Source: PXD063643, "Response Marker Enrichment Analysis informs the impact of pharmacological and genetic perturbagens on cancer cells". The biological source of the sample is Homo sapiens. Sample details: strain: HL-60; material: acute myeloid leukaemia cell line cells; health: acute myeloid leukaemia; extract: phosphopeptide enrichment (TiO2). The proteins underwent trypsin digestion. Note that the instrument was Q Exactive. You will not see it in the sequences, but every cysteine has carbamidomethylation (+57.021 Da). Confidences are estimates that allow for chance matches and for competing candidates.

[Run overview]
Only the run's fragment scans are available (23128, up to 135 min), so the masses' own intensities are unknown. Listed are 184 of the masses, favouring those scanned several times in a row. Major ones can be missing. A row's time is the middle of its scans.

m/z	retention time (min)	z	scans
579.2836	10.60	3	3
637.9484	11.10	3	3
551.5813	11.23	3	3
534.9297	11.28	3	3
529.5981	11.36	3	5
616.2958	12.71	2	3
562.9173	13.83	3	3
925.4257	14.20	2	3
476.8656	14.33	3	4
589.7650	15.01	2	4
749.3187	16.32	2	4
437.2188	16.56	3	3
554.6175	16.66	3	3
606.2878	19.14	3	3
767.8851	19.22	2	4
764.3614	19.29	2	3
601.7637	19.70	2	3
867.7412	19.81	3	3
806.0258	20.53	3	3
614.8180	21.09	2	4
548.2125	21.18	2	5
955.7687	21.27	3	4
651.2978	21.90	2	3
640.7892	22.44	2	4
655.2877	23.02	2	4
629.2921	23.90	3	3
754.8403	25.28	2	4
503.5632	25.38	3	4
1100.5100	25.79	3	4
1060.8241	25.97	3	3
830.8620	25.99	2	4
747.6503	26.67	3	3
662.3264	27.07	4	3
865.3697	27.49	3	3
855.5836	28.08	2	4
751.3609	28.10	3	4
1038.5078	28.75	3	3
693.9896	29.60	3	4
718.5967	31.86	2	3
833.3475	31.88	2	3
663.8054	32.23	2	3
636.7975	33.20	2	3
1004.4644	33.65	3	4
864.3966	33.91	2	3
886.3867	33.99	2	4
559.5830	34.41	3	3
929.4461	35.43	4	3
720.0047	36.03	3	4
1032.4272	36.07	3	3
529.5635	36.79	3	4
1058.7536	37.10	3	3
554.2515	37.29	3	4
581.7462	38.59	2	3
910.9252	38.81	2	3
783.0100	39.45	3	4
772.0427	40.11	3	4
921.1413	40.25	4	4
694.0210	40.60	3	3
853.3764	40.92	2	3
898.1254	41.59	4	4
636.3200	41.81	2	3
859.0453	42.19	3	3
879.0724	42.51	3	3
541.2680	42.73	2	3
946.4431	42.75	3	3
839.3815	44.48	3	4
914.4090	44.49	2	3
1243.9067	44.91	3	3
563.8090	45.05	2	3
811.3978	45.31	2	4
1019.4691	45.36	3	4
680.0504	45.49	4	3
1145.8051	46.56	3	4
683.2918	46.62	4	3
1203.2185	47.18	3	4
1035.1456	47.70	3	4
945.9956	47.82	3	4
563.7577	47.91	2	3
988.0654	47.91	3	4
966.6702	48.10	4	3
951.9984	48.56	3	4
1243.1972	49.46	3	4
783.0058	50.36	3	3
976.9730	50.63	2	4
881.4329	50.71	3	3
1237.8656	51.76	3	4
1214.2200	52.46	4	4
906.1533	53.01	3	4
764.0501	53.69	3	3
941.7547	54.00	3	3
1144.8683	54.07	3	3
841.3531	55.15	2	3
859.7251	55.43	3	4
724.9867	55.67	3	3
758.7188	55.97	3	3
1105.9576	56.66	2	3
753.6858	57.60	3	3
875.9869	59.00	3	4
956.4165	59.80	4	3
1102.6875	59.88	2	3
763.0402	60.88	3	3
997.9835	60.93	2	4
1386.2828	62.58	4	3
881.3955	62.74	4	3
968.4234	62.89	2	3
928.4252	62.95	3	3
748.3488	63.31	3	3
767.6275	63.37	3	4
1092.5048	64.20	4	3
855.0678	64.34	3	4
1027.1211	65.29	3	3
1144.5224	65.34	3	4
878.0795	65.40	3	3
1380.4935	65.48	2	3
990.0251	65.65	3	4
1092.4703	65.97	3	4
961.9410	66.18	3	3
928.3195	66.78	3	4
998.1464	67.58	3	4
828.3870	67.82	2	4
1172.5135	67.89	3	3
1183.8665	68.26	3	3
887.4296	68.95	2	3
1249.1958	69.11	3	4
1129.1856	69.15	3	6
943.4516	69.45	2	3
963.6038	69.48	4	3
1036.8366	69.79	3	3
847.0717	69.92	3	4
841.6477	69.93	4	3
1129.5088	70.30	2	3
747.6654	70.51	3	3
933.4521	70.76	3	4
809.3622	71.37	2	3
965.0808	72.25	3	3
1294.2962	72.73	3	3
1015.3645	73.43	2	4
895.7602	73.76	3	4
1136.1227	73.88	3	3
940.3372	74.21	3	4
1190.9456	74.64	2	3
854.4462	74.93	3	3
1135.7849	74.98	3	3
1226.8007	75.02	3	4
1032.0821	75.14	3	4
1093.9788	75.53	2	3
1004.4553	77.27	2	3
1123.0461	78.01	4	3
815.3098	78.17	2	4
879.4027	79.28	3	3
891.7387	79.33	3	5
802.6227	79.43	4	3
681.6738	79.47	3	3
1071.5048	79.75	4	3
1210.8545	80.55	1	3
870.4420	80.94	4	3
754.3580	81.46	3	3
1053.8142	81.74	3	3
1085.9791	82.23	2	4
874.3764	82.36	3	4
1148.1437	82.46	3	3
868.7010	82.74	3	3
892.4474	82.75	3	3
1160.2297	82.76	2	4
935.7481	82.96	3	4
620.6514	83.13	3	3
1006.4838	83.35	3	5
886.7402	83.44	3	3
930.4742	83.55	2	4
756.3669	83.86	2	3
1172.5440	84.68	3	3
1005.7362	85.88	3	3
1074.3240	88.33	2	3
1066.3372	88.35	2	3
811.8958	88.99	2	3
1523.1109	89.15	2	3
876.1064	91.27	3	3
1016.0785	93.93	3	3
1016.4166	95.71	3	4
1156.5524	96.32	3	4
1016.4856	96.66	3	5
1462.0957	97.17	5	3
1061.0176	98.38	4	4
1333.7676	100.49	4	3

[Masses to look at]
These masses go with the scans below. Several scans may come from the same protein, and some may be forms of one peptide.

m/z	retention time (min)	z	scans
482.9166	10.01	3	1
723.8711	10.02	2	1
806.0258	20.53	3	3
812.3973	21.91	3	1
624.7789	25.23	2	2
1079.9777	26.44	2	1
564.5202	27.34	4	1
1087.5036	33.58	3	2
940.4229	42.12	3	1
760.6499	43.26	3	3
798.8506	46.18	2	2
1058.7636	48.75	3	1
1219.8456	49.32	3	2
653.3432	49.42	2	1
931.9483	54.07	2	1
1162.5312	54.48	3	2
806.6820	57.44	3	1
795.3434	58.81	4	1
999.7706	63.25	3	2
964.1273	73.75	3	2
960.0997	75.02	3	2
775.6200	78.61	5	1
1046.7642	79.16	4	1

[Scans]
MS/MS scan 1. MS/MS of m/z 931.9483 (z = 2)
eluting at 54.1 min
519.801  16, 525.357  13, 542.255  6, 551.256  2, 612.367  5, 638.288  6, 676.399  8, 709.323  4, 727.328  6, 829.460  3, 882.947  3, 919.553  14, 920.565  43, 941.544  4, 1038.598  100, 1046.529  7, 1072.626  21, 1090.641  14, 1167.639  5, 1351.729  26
Fragment annotation: 941.544 (y8), 1038.598 (y9), 519.801 (y9(2+)), 1167.639 (y10), 1351.729 (y12), 727.328 (b8-98)
ID: SSLGS(ph)PSEPPQTLDLVR (0.60) / S(ph)SLGSPSEPPQTLDLVR (0.15) / SS(ph)LGSPSEPPQTLDLVR (0.10)
Too few site-determining ions to place the modification firmly.
From: Regulation of nuclear pre-mRNA domain-containing protein 1A (RPRD1A, Q96P16)

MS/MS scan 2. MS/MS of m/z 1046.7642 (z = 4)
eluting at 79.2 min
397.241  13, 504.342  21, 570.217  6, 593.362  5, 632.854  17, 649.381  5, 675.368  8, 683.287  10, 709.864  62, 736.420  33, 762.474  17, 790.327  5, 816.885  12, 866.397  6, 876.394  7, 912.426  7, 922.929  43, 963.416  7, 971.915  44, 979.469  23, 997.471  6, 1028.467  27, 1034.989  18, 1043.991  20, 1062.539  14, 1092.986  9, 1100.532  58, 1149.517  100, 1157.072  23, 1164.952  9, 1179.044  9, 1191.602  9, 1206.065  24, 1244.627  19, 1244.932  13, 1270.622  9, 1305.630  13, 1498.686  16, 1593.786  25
Fragment annotation: 675.368 (y6), 971.915 (y17(2+)), 1028.467 (y18(2+)), 1092.986 (y19(2+)), 1149.517 (y20(2+)), 1206.065 (y21(2+)), 1498.686 (y26(2+)), 762.474 (b7), 816.885 (y15-98(2+)), 922.929 (y17-98(2+)), 963.416 (y17-17(2+)), 979.469 (y18-98(2+)), 1043.991 (y19-98(2+)), 1100.532 (y20-98(2+)), 1157.072 (y21-98(2+)), 570.217 (internal-PNDEN)
ID: LLEPPVLTLDPNDENLILEIPDEKEEATSNS(ph)PSKESK (0.70) / LLEPPVLTLDPNDENLILEIPDEKEEATS(ph)NSPSKESK (0.10) / LLEPPVLTLDPNDENLILEIPDEKEEAT(ph)SNSPSKESK (0.05)
Too few site-determining ions to place the modification firmly.
From: Transcription initiation factor TFIID subunit 1 (TAF1, P21675)

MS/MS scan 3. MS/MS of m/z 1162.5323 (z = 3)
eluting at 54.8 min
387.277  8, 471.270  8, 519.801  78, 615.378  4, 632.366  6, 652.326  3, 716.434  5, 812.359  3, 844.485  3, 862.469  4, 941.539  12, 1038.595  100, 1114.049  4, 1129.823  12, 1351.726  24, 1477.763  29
Fragment annotation: 387.277 (y3), 615.378 (y5), 716.434 (y6), 844.485 (y7), 941.539 (y8), 471.270 (y8(2+)), 1038.595 (y9), 519.801 (y9(2+)), 1351.726 (y12), 862.469 (b7), 812.359 (b13(2+)), 1477.763 (y14-98), 652.326 (internal-PPQTLD)
ID: TYEQIKVDENENCSSLGS(ph)PSEPPQTLDLVR (0.85)
From: Regulation of nuclear pre-mRNA domain-containing protein 1A (RPRD1A, Q96P16)

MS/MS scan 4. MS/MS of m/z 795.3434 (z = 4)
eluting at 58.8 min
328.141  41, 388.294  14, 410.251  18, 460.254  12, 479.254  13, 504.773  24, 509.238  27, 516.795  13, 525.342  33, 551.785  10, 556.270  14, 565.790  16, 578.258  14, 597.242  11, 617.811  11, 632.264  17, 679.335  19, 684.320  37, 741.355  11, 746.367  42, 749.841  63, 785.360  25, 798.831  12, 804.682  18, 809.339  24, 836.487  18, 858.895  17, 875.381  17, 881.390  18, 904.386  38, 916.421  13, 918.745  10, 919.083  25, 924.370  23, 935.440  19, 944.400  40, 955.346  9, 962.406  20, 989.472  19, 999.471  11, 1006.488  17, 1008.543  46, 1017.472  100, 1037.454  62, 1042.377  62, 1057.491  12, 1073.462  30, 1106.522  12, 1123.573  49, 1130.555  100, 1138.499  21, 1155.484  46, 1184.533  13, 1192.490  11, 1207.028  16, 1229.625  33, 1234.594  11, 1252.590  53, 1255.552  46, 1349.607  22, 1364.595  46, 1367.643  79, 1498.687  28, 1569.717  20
Fragment annotation: 388.294 (y3), 525.342 (y4), 1106.522 (y9), 798.831 (y13(2+)), 556.270 (b5), 935.440 (b8), 1006.488 (b9), 1364.595 (b13), 836.487 (y7-98), 1008.543 (y9-98), 504.773 (y9-98(2+)), 1123.573 (y10-98), 1367.643 (y12-98), 684.320 (y12-98(2+)), 1498.687 (y13-98), 749.841 (y13-98(2+)), 1569.717 (y14-98), 785.360 (y14-98(2+)), 858.895 (y15-98(2+)), 916.421 (y16-98(2+)), 1073.462 (y20-98(2+))
ID: (ac)-ADVLDLHEAGGEDFAMDEDGDES(ph)IHKLK (0.90)
From: RNA-binding protein 8A (RBM8A, Q9Y5S9)

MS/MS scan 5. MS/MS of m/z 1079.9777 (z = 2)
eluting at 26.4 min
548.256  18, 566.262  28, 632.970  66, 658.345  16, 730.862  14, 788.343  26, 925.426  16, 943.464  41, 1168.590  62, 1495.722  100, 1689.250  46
Fragment annotation: 658.345 (y6), 943.464 (y9), 1168.590 (y11), 1495.722 (y14), 566.262 (b7-98)
ID: EGAAS(ph)PAPETPQPTSPETSPK (0.60)
From: Coiled-coil domain-containing protein 9 (CCDC9, Q9Y3X0), if the peptide is right

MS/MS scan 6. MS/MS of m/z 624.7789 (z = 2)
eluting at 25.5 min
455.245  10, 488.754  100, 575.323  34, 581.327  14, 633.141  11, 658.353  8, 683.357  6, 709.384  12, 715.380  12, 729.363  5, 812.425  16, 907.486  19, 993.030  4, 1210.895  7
Fragment annotation: 581.327 (y5), 709.384 (y6), 907.486 (y8), 488.754 (y9-98(2+))
ID: SSS(ph)PTQYGLTK (0.80)
From: Mitogen-activated protein kinase kinase kinase 20 (MAP3K20, Q9NYL2), if the peptide is right

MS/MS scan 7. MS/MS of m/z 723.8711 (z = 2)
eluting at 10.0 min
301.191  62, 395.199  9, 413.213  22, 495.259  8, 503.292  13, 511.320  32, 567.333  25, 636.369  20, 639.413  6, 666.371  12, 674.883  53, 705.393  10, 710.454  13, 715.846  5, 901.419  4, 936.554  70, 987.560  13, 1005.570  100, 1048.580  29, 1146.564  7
Fragment annotation: 301.191 (y3), 511.320 (y5), 639.413 (y6), 710.454 (y7), 936.554 (y9), 1146.564 (b10), 1005.570 (y10-98), 503.292 (y10-98(2+)), 567.333 (y11-98(2+)), 413.213 (b4-98), 1048.580 (b10-98), 674.883 (precursor-98(2+)), 636.369 (internal-PEAKPL)
ID: TNKS(ph)PEAKPLPGK (0.99)
From: 28S rRNA (cytosine(4447)-C(5))-methyltransferase (NOP2, P46087)

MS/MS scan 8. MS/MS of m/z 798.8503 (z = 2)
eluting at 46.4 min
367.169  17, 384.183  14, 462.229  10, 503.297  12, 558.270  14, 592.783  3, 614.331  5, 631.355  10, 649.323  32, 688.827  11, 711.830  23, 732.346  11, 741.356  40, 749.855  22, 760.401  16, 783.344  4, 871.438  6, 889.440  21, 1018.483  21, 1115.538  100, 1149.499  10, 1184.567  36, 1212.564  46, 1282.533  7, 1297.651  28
Fragment annotation: 503.297 (y4), 631.355 (y5), 760.401 (y6), 889.440 (y7), 1018.483 (y8), 1115.538 (y9), 558.270 (y9(2+)), 1282.533 (y10), 614.331 (y5-17), 871.438 (y7-18), 1184.567 (y10-98), 592.783 (y10-98(2+)), 1297.651 (y11-98), 649.323 (y11-98(2+)), 384.183 (b4-98), 749.855 (precursor-98(2+))
ID: SNLS(ph)PEEEQGLWK (0.99)
From: Protein FAM76B (FAM76B, Q5HYJ3)

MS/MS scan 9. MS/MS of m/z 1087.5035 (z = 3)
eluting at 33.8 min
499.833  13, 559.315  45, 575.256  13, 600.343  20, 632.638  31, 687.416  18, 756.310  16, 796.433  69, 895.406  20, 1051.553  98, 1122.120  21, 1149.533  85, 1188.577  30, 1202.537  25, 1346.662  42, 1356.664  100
Fragment annotation: 559.315 (y5), 1149.533 (y11), 600.343 (b6), 1188.577 (b12), 1356.664 (b14), 796.433 (y8-98), 1051.553 (y11-98), 895.406 (y17-18(2+))
ID: KASVVDPSTESSPAPQEGSEQPASPAS(ph)PLSSR (0.55)
From: TBC1 domain family member 9B (TBC1D9B, Q66K14), if the peptide is right

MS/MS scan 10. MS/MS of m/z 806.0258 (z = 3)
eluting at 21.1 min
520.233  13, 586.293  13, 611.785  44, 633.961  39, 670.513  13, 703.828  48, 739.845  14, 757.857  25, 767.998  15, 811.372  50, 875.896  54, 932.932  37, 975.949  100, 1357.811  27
Fragment annotation: 586.293 (y4), 611.785 (y10(2+)), 703.828 (y12(2+)), 811.372 (y15(2+)), 875.896 (y16(2+)), 975.949 (y18(2+))
ID: AQS(ph)VSLEGSAPSPSPMHSHHHR (0.85)
From: RAS guanyl-releasing protein 2 (RASGRP2, Q7LDG7)

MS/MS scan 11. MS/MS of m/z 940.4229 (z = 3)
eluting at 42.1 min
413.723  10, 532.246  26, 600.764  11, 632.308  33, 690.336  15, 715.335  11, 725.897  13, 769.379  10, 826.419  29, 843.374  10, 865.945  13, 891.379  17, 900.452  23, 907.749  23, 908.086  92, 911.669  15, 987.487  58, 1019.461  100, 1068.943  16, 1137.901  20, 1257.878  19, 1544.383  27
Fragment annotation: no assignments
ID: none found

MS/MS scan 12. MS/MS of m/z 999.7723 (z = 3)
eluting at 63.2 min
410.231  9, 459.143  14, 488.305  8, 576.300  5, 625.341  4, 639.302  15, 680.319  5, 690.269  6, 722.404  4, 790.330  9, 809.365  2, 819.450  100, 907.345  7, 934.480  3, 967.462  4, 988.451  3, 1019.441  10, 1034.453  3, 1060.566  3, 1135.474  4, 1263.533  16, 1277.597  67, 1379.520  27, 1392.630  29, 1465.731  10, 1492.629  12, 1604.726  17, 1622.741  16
Fragment annotation: 625.341 (y5), 722.404 (y6), 819.450 (y7), 410.231 (y7(2+)), 934.480 (y8), 1277.597 (y11), 639.302 (y11(2+)), 1392.630 (y12), 907.345 (b8), 1379.520 (b12), 690.269 (b12(2+)), 1492.629 (b13), 680.319 (b7-98), 809.365 (b8-98), 1622.741 (b15-98)
ID: VGHMS(ph)SVELDDELLDPDMDPPHPFPK (0.50) / VGHMSS(ph)VELDDELLDPDMDPPHPFPK (0.40)
Too few site-determining ions to place the modification firmly.
From: H(+)/Cl(-) exchange transporter 7 (CLCN7, P51798)

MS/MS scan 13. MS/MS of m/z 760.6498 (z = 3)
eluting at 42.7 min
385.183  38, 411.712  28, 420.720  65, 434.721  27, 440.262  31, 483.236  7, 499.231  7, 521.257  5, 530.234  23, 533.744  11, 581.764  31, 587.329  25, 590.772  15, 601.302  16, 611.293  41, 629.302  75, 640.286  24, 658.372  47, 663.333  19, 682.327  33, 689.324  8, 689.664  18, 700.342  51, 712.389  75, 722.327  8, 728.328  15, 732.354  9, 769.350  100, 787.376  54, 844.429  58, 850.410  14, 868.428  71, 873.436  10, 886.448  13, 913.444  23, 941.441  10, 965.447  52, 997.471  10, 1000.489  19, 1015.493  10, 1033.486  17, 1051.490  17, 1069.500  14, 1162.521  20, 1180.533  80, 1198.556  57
Fragment annotation: 440.262 (y4), 587.329 (y5), 658.372 (y6), 844.429 (y8), 530.234 (b5), 629.302 (b6), 700.342 (b7), 787.376 (b8), 886.448 (b9), 1015.493 (b10), 913.444 (y9-98), 1000.489 (y10-98), 611.293 (b6-18), 682.327 (b7-18), 769.350 (b8-18), 385.183 (b8-18(2+)), 868.428 (b9-18), 434.721 (b9-18(2+)), 997.471 (b10-18), 499.231 (b10-18(2+))
ID: HTFSGVASVES(ph)SS(ph)GEAFHVGK (0.75) / HTFSGVASVES(ph)S(ph)SGEAFHVGK (0.20)
Too few site-determining ions to place the modification firmly.
From: Alpha-2-HS-glycoprotein (AHSG, P12763, Bos taurus), a common contaminant

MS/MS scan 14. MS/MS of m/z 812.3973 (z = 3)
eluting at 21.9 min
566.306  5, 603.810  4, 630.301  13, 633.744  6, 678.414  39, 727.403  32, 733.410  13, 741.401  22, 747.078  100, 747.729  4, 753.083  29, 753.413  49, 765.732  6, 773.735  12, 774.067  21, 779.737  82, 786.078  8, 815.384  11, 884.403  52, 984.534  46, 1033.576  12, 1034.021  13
Fragment annotation: 566.306 (y9(2+)), 727.403 (y12(2+)), 630.301 (b6), 815.384 (b8), 678.414 (y12-98(2+)), 884.403 (b9-98), 603.810 (b12-98(2+)), 779.737 (precursor-98(3+))
ID: RVGMADANS(ph)PPKPLSKPRT(ph)PR (0.45) / RVGMADANS(ph)PPKPLS(ph)KPRTPR (0.15)
Too few site-determining ions to place the modification firmly.
From: DNA (cytosine-5)-methyltransferase 1 (DNMT1, P26358), if the peptide is right

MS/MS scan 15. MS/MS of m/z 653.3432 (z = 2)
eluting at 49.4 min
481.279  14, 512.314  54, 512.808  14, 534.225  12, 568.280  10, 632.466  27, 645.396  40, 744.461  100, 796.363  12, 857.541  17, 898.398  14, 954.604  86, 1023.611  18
Fragment annotation: 645.396 (y6), 744.461 (y7), 857.541 (y8), 954.604 (y9), 1023.611 (y10-98), 512.314 (y10-98(2+))
ID: SPS(ph)PLVSLQAVK (0.90)
From: BLOC-2 complex member HPS5 (HPS5, Q9UPZ3)

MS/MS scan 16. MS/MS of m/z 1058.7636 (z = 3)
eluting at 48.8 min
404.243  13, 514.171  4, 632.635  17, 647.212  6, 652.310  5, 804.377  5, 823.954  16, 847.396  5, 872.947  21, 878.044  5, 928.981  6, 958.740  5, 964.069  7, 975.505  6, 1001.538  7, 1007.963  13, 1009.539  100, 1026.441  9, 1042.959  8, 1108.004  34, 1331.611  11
Fragment annotation: 404.243 (y4), 847.396 (y15(2+)), 1007.963 (y18(2+)), 647.212 (b6), 1108.004 (y20-98(2+)), 514.171 (b5-18)
ID: ADEESDSQMS(ph)PSHSSTDDHSNWFIIGSK (0.55)
From: Transcription factor SPT20 homolog (SUPT20H, Q8NEM7), if the peptide is right

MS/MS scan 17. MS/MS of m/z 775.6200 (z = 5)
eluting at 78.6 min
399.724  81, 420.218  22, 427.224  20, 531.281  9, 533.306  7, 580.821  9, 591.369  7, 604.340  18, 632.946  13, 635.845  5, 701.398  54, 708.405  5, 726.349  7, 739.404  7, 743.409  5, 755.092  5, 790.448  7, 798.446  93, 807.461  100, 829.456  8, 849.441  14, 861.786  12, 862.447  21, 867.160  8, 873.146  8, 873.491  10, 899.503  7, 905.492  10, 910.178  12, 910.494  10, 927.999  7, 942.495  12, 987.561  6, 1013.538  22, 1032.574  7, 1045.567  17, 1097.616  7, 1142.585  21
Fragment annotation: 420.218 (y4), 533.306 (y5), 604.340 (y6), 701.398 (y7), 798.446 (y8), 399.724 (y8(2+)), 899.503 (y9), 1013.538 (y10), 1142.585 (y11), 635.845 (y12(2+)), 927.999 (y18(2+)), 905.492 (y25(3+)), 807.461 (b8), 1032.574 (b10), 708.405 (internal-PQQLQL)
ID: VPLAPITDPQQLQLS(ph)PLKGLSLVDKENTPPALSGTR (0.85)
From: Ribonucleoside-diphosphate reductase subunit M2 (RRM2, P31350)

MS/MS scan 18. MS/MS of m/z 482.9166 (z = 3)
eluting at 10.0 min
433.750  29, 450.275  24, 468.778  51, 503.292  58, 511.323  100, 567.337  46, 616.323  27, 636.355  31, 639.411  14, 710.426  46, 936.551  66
The same neutral mass as scan 7, in a different charge state and at about the same time. The peaks in common include scan 7's y5, y6 and y9.
Fragment annotation: 511.323 (y5), 639.411 (y6), 936.551 (y9), 468.778 (y9(2+)), 616.323 (y11(2+)), 503.292 (y10-98(2+)), 567.337 (y11-98(2+))
ID: TNKS(ph)PEAKPLPGK (0.90)
From: 28S rRNA (cytosine(4447)-C(5))-methyltransferase (NOP2, P46087)

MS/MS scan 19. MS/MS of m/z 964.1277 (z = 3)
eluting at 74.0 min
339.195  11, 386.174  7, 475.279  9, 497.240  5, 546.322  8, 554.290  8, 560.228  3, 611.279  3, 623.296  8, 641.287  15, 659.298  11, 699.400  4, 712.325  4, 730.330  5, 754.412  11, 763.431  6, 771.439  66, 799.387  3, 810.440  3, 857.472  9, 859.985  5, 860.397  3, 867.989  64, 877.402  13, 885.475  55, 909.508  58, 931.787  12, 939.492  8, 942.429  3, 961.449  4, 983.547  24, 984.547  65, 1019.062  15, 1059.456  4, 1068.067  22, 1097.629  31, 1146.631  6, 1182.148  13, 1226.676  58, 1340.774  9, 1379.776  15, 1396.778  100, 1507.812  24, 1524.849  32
Fragment annotation: 475.279 (y4), 546.322 (y5), 771.439 (y7), 885.475 (y8), 984.547 (y9), 1097.629 (y10), 1226.676 (y11), 1396.778 (y13), 1524.849 (y14), 867.989 (y16(2+)), 754.412 (y7-17), 1507.812 (y14-17), 909.508 (y17-98(2+)), 386.174 (b5-98), 560.228 (b7-98), 659.298 (b8-98), 730.330 (b9-98), 877.402 (b10-98)
ID: SS(ph)GTASSVAFT(ph)PLQGLEIVNPQAAEKK (0.25) / SSGTAS(ph)SVAFT(ph)PLQGLEIVNPQAAEKK (0.20) / SSGT(ph)ASSVAFT(ph)PLQGLEIVNPQAAEKK (0.20) / SSGTASS(ph)VAFT(ph)PLQGLEIVNPQAAEKK (0.20)
Too few site-determining ions to place the modification firmly.
From: U4/U6 small nuclear ribonucleoprotein Prp31 (PRPF31, Q8WWY3)

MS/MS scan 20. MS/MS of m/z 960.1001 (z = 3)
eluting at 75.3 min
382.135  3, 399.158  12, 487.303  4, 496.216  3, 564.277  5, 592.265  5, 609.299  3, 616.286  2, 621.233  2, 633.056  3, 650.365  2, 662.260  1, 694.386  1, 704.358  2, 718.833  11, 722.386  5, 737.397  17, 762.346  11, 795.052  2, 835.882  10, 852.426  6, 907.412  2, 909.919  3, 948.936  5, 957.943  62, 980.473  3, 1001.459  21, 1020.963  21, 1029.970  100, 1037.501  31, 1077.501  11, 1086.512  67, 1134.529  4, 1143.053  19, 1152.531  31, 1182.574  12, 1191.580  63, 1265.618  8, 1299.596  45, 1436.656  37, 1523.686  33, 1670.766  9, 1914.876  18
Fragment annotation: 487.303 (y5), 650.365 (y6), 737.397 (y7), 852.426 (y8), 980.473 (y9), 1037.501 (y10), 1152.531 (y11), 1299.596 (y12), 1436.656 (y13), 718.833 (y13(2+)), 1523.686 (y14), 762.346 (y14(2+)), 1670.766 (y15), 835.882 (y15(2+)), 1914.876 (y17), 957.943 (y17(2+)), 1001.459 (y18(2+)), 1029.970 (y19(2+)), 1086.512 (y20(2+)), 1143.053 (y21(2+)), 1191.580 (y22(2+)), 948.936 (y17-18(2+)), 1020.963 (y19-18(2+)), 1077.501 (y20-18(2+)), 1182.574 (y22-18(2+)), 399.158 (b4-98), 496.216 (b5-98), 609.299 (b6-98), 722.386 (b7-98), 616.286 (internal-PFFSH)
ID: SQS(ph)NPILGSPFFSHFDGQDSYAAAVR (0.60) / S(ph)QSNPILGSPFFSHFDGQDSYAAAVR (0.35)
Too few site-determining ions to place the modification firmly.
From: Mitogen-activated protein kinase kinase kinase 20 (MAP3K20, Q9NYL2)

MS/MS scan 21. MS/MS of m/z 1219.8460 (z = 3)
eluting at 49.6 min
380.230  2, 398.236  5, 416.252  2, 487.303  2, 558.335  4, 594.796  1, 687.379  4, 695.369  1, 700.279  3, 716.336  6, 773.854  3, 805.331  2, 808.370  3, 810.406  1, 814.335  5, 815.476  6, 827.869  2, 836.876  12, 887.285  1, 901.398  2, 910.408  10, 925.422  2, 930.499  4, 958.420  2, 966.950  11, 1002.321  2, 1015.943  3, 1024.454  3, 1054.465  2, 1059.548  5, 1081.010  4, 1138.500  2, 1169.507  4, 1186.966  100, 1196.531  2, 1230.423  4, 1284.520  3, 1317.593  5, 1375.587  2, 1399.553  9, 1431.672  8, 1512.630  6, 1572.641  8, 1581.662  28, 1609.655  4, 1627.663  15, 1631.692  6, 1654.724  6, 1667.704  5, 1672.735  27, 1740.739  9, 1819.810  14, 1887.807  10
Fragment annotation: 487.303 (y4), 558.335 (y5), 687.379 (y6), 815.476 (y7), 930.499 (y8), 1059.548 (y9), 594.796 (y10(2+)), 1431.672 (y12), 716.336 (y12(2+)), 773.854 (y13(2+)), 1015.943 (y17(2+)), 398.236 (b4), 695.369 (b7), 810.406 (b8), 925.422 (b9), 1054.465 (b10), 1169.507 (b11), 1284.520 (b12), 1399.553 (b13), 700.279 (b13(2+)), 1512.630 (b14), 1627.663 (b15), 814.335 (b15(2+)), 1740.739 (b16), 1887.807 (b17), 808.370 (y14-98(2+)), 1672.735 (y15-98), 836.876 (y15-98(2+)), 1819.810 (y16-98), 910.408 (y16-98(2+)), 966.950 (y17-98(2+)), 1024.454 (y18-98(2+)), 1081.010 (y19-98(2+)), 1138.500 (y20-98(2+)), 1375.587 (y24-98(2+)), 1581.662 (y28-98(2+)), 1667.704 (y30-98(2+)), 380.230 (b4-18), 1609.655 (b15-18), 805.331 (b15-18(2+)), 1572.641 (b29-98(2+))
ID: KPATPAEDDEDDDIDLFGS(ph)DNEEEDKEAAQLR (0.99)
From: Elongation factor 1-delta (EEF1D, P29692)

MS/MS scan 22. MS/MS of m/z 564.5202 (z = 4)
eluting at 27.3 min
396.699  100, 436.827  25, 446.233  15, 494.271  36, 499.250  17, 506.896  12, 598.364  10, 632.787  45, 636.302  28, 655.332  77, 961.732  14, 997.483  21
Fragment annotation: 499.250 (b5), 655.332 (b7), 396.699 (b8(2+)), 446.233 (b9(2+)), 997.483 (y9-98)
ID: RGPGMGVHVPATPQGS(ph)PMKDR (0.80) / RGPGMGVHVPAT(ph)PQGSPMKDR (0.10)
Too few site-determining ions to place the modification firmly.
From: Tubulin-specific chaperone cofactor E-like protein (TBCEL, Q5QJ74)

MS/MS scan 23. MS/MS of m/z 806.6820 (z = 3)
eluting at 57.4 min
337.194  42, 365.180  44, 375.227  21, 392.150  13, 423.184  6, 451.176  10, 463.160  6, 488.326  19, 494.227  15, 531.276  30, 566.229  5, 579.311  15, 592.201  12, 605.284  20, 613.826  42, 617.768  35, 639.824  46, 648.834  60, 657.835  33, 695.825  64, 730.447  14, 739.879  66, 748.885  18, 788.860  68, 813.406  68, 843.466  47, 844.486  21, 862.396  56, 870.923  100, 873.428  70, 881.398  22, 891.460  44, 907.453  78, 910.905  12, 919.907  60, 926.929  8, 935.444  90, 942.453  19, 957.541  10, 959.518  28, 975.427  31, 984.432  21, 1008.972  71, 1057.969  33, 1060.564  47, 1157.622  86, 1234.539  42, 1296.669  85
Fragment annotation: 531.276 (y5), 873.428 (y9), 1234.539 (y12), 617.768 (y12(2+)), 695.825 (y13(2+)), 788.860 (y14(2+)), 862.396 (y15(2+)), 919.907 (y16(2+)), 984.432 (y17(2+)), 1057.969 (y18(2+)), 451.176 (b4), 942.453 (y10-98), 739.879 (y14-98(2+)), 813.406 (y15-98(2+)), 870.923 (y16-98(2+)), 910.905 (y16-18(2+)), 935.444 (y17-98(2+)), 975.427 (y17-18(2+)), 1008.972 (y18-98(2+)), 423.184 (a4), 605.284 (internal-DFWR)
ID: SSEFEDFWRPPS(ph)PSASPASEK (0.85) / SSEFEDFWRPPSPSAS(ph)PASEK (0.10)
Too few site-determining ions to place the modification firmly.
From: Zinc finger protein Gfi-1 (GFI1, Q99684)

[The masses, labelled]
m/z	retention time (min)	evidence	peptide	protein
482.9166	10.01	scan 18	TNKS(ph)PEAKPLPGK	NOP2
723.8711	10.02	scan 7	TNKS(ph)PEAKPLPGK	NOP2
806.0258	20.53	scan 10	AQS(ph)VSLEGSAPSPSPMHSHHHR	RASGRP2
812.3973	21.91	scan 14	RVGMADANS(ph)PPKPLSKPRT(ph)PR (only a guess)	DNMT1, if the peptide is right
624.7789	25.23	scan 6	SSS(ph)PTQYGLTK (uncertain)	MAP3K20, if the peptide is right
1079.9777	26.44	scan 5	EGAAS(ph)PAPETPQPTSPETSPK (uncertain)	CCDC9, if the peptide is right
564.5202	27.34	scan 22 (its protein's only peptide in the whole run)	RGPGMGVHVPATPQGS(ph)PMKDR (site uncertain)	TBCEL (rests on one peptide)
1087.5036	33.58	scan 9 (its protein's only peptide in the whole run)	KASVVDPSTESSPAPQEGSEQPASPAS(ph)PLSSR (uncertain)	TBC1D9B, if the peptide is right (rests on one peptide)
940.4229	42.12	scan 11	unassigned	-
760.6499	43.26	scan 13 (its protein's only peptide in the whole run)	HTFSGVASVES(ph)SS(ph)GEAFHVGK (site uncertain)	AHSG of Bos taurus, a contaminant (rests on one peptide)
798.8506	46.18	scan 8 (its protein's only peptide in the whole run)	SNLS(ph)PEEEQGLWK	FAM76B (rests on one peptide)
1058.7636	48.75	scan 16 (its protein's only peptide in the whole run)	ADEESDSQMS(ph)PSHSSTDDHSNWFIIGSK (uncertain)	SUPT20H, if the peptide is right (rests on one peptide)
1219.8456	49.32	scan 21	KPATPAEDDEDDDIDLFGS(ph)DNEEEDKEAAQLR	EEF1D
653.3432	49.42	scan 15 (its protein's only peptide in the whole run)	SPS(ph)PLVSLQAVK	HPS5 (rests on one peptide)
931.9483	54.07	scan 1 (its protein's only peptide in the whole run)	SSLGS(ph)PSEPPQTLDLVR (site uncertain)	RPRD1A (rests on one peptide)
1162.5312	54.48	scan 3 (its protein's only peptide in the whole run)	TYEQIKVDENENCSSLGS(ph)PSEPPQTLDLVR	RPRD1A (rests on one peptide)
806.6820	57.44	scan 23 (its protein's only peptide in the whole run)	SSEFEDFWRPPS(ph)PSASPASEK (site uncertain)	GFI1 (rests on one peptide)
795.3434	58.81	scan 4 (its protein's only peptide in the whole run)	(ac)-ADVLDLHEAGGEDFAMDEDGDES(ph)IHKLK	RBM8A (rests on one peptide)
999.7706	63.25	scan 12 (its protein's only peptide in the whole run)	VGHMS(ph)SVELDDELLDPDMDPPHPFPK (site uncertain)	CLCN7 (rests on one peptide)
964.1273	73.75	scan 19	SS(ph)GTASSVAFT(ph)PLQGLEIVNPQAAEKK (site uncertain)	PRPF31
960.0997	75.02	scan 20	SQS(ph)NPILGSPFFSHFDGQDSYAAAVR (site uncertain)	MAP3K20
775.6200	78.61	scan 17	VPLAPITDPQQLQLS(ph)PLKGLSLVDKENTPPALSGTR	RRM2
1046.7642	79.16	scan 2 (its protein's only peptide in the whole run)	LLEPPVLTLDPNDENLILEIPDEKEEATSNS(ph)PSKESK (site uncertain)	TAF1 (rests on one peptide)

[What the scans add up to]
- Scans 1 and 3: 2 peptides of Regulation of nuclear pre-mRNA domain-containing protein 1A (RPRD1A, Q96P16). These scans cover residues 139-168 of its 312 residues.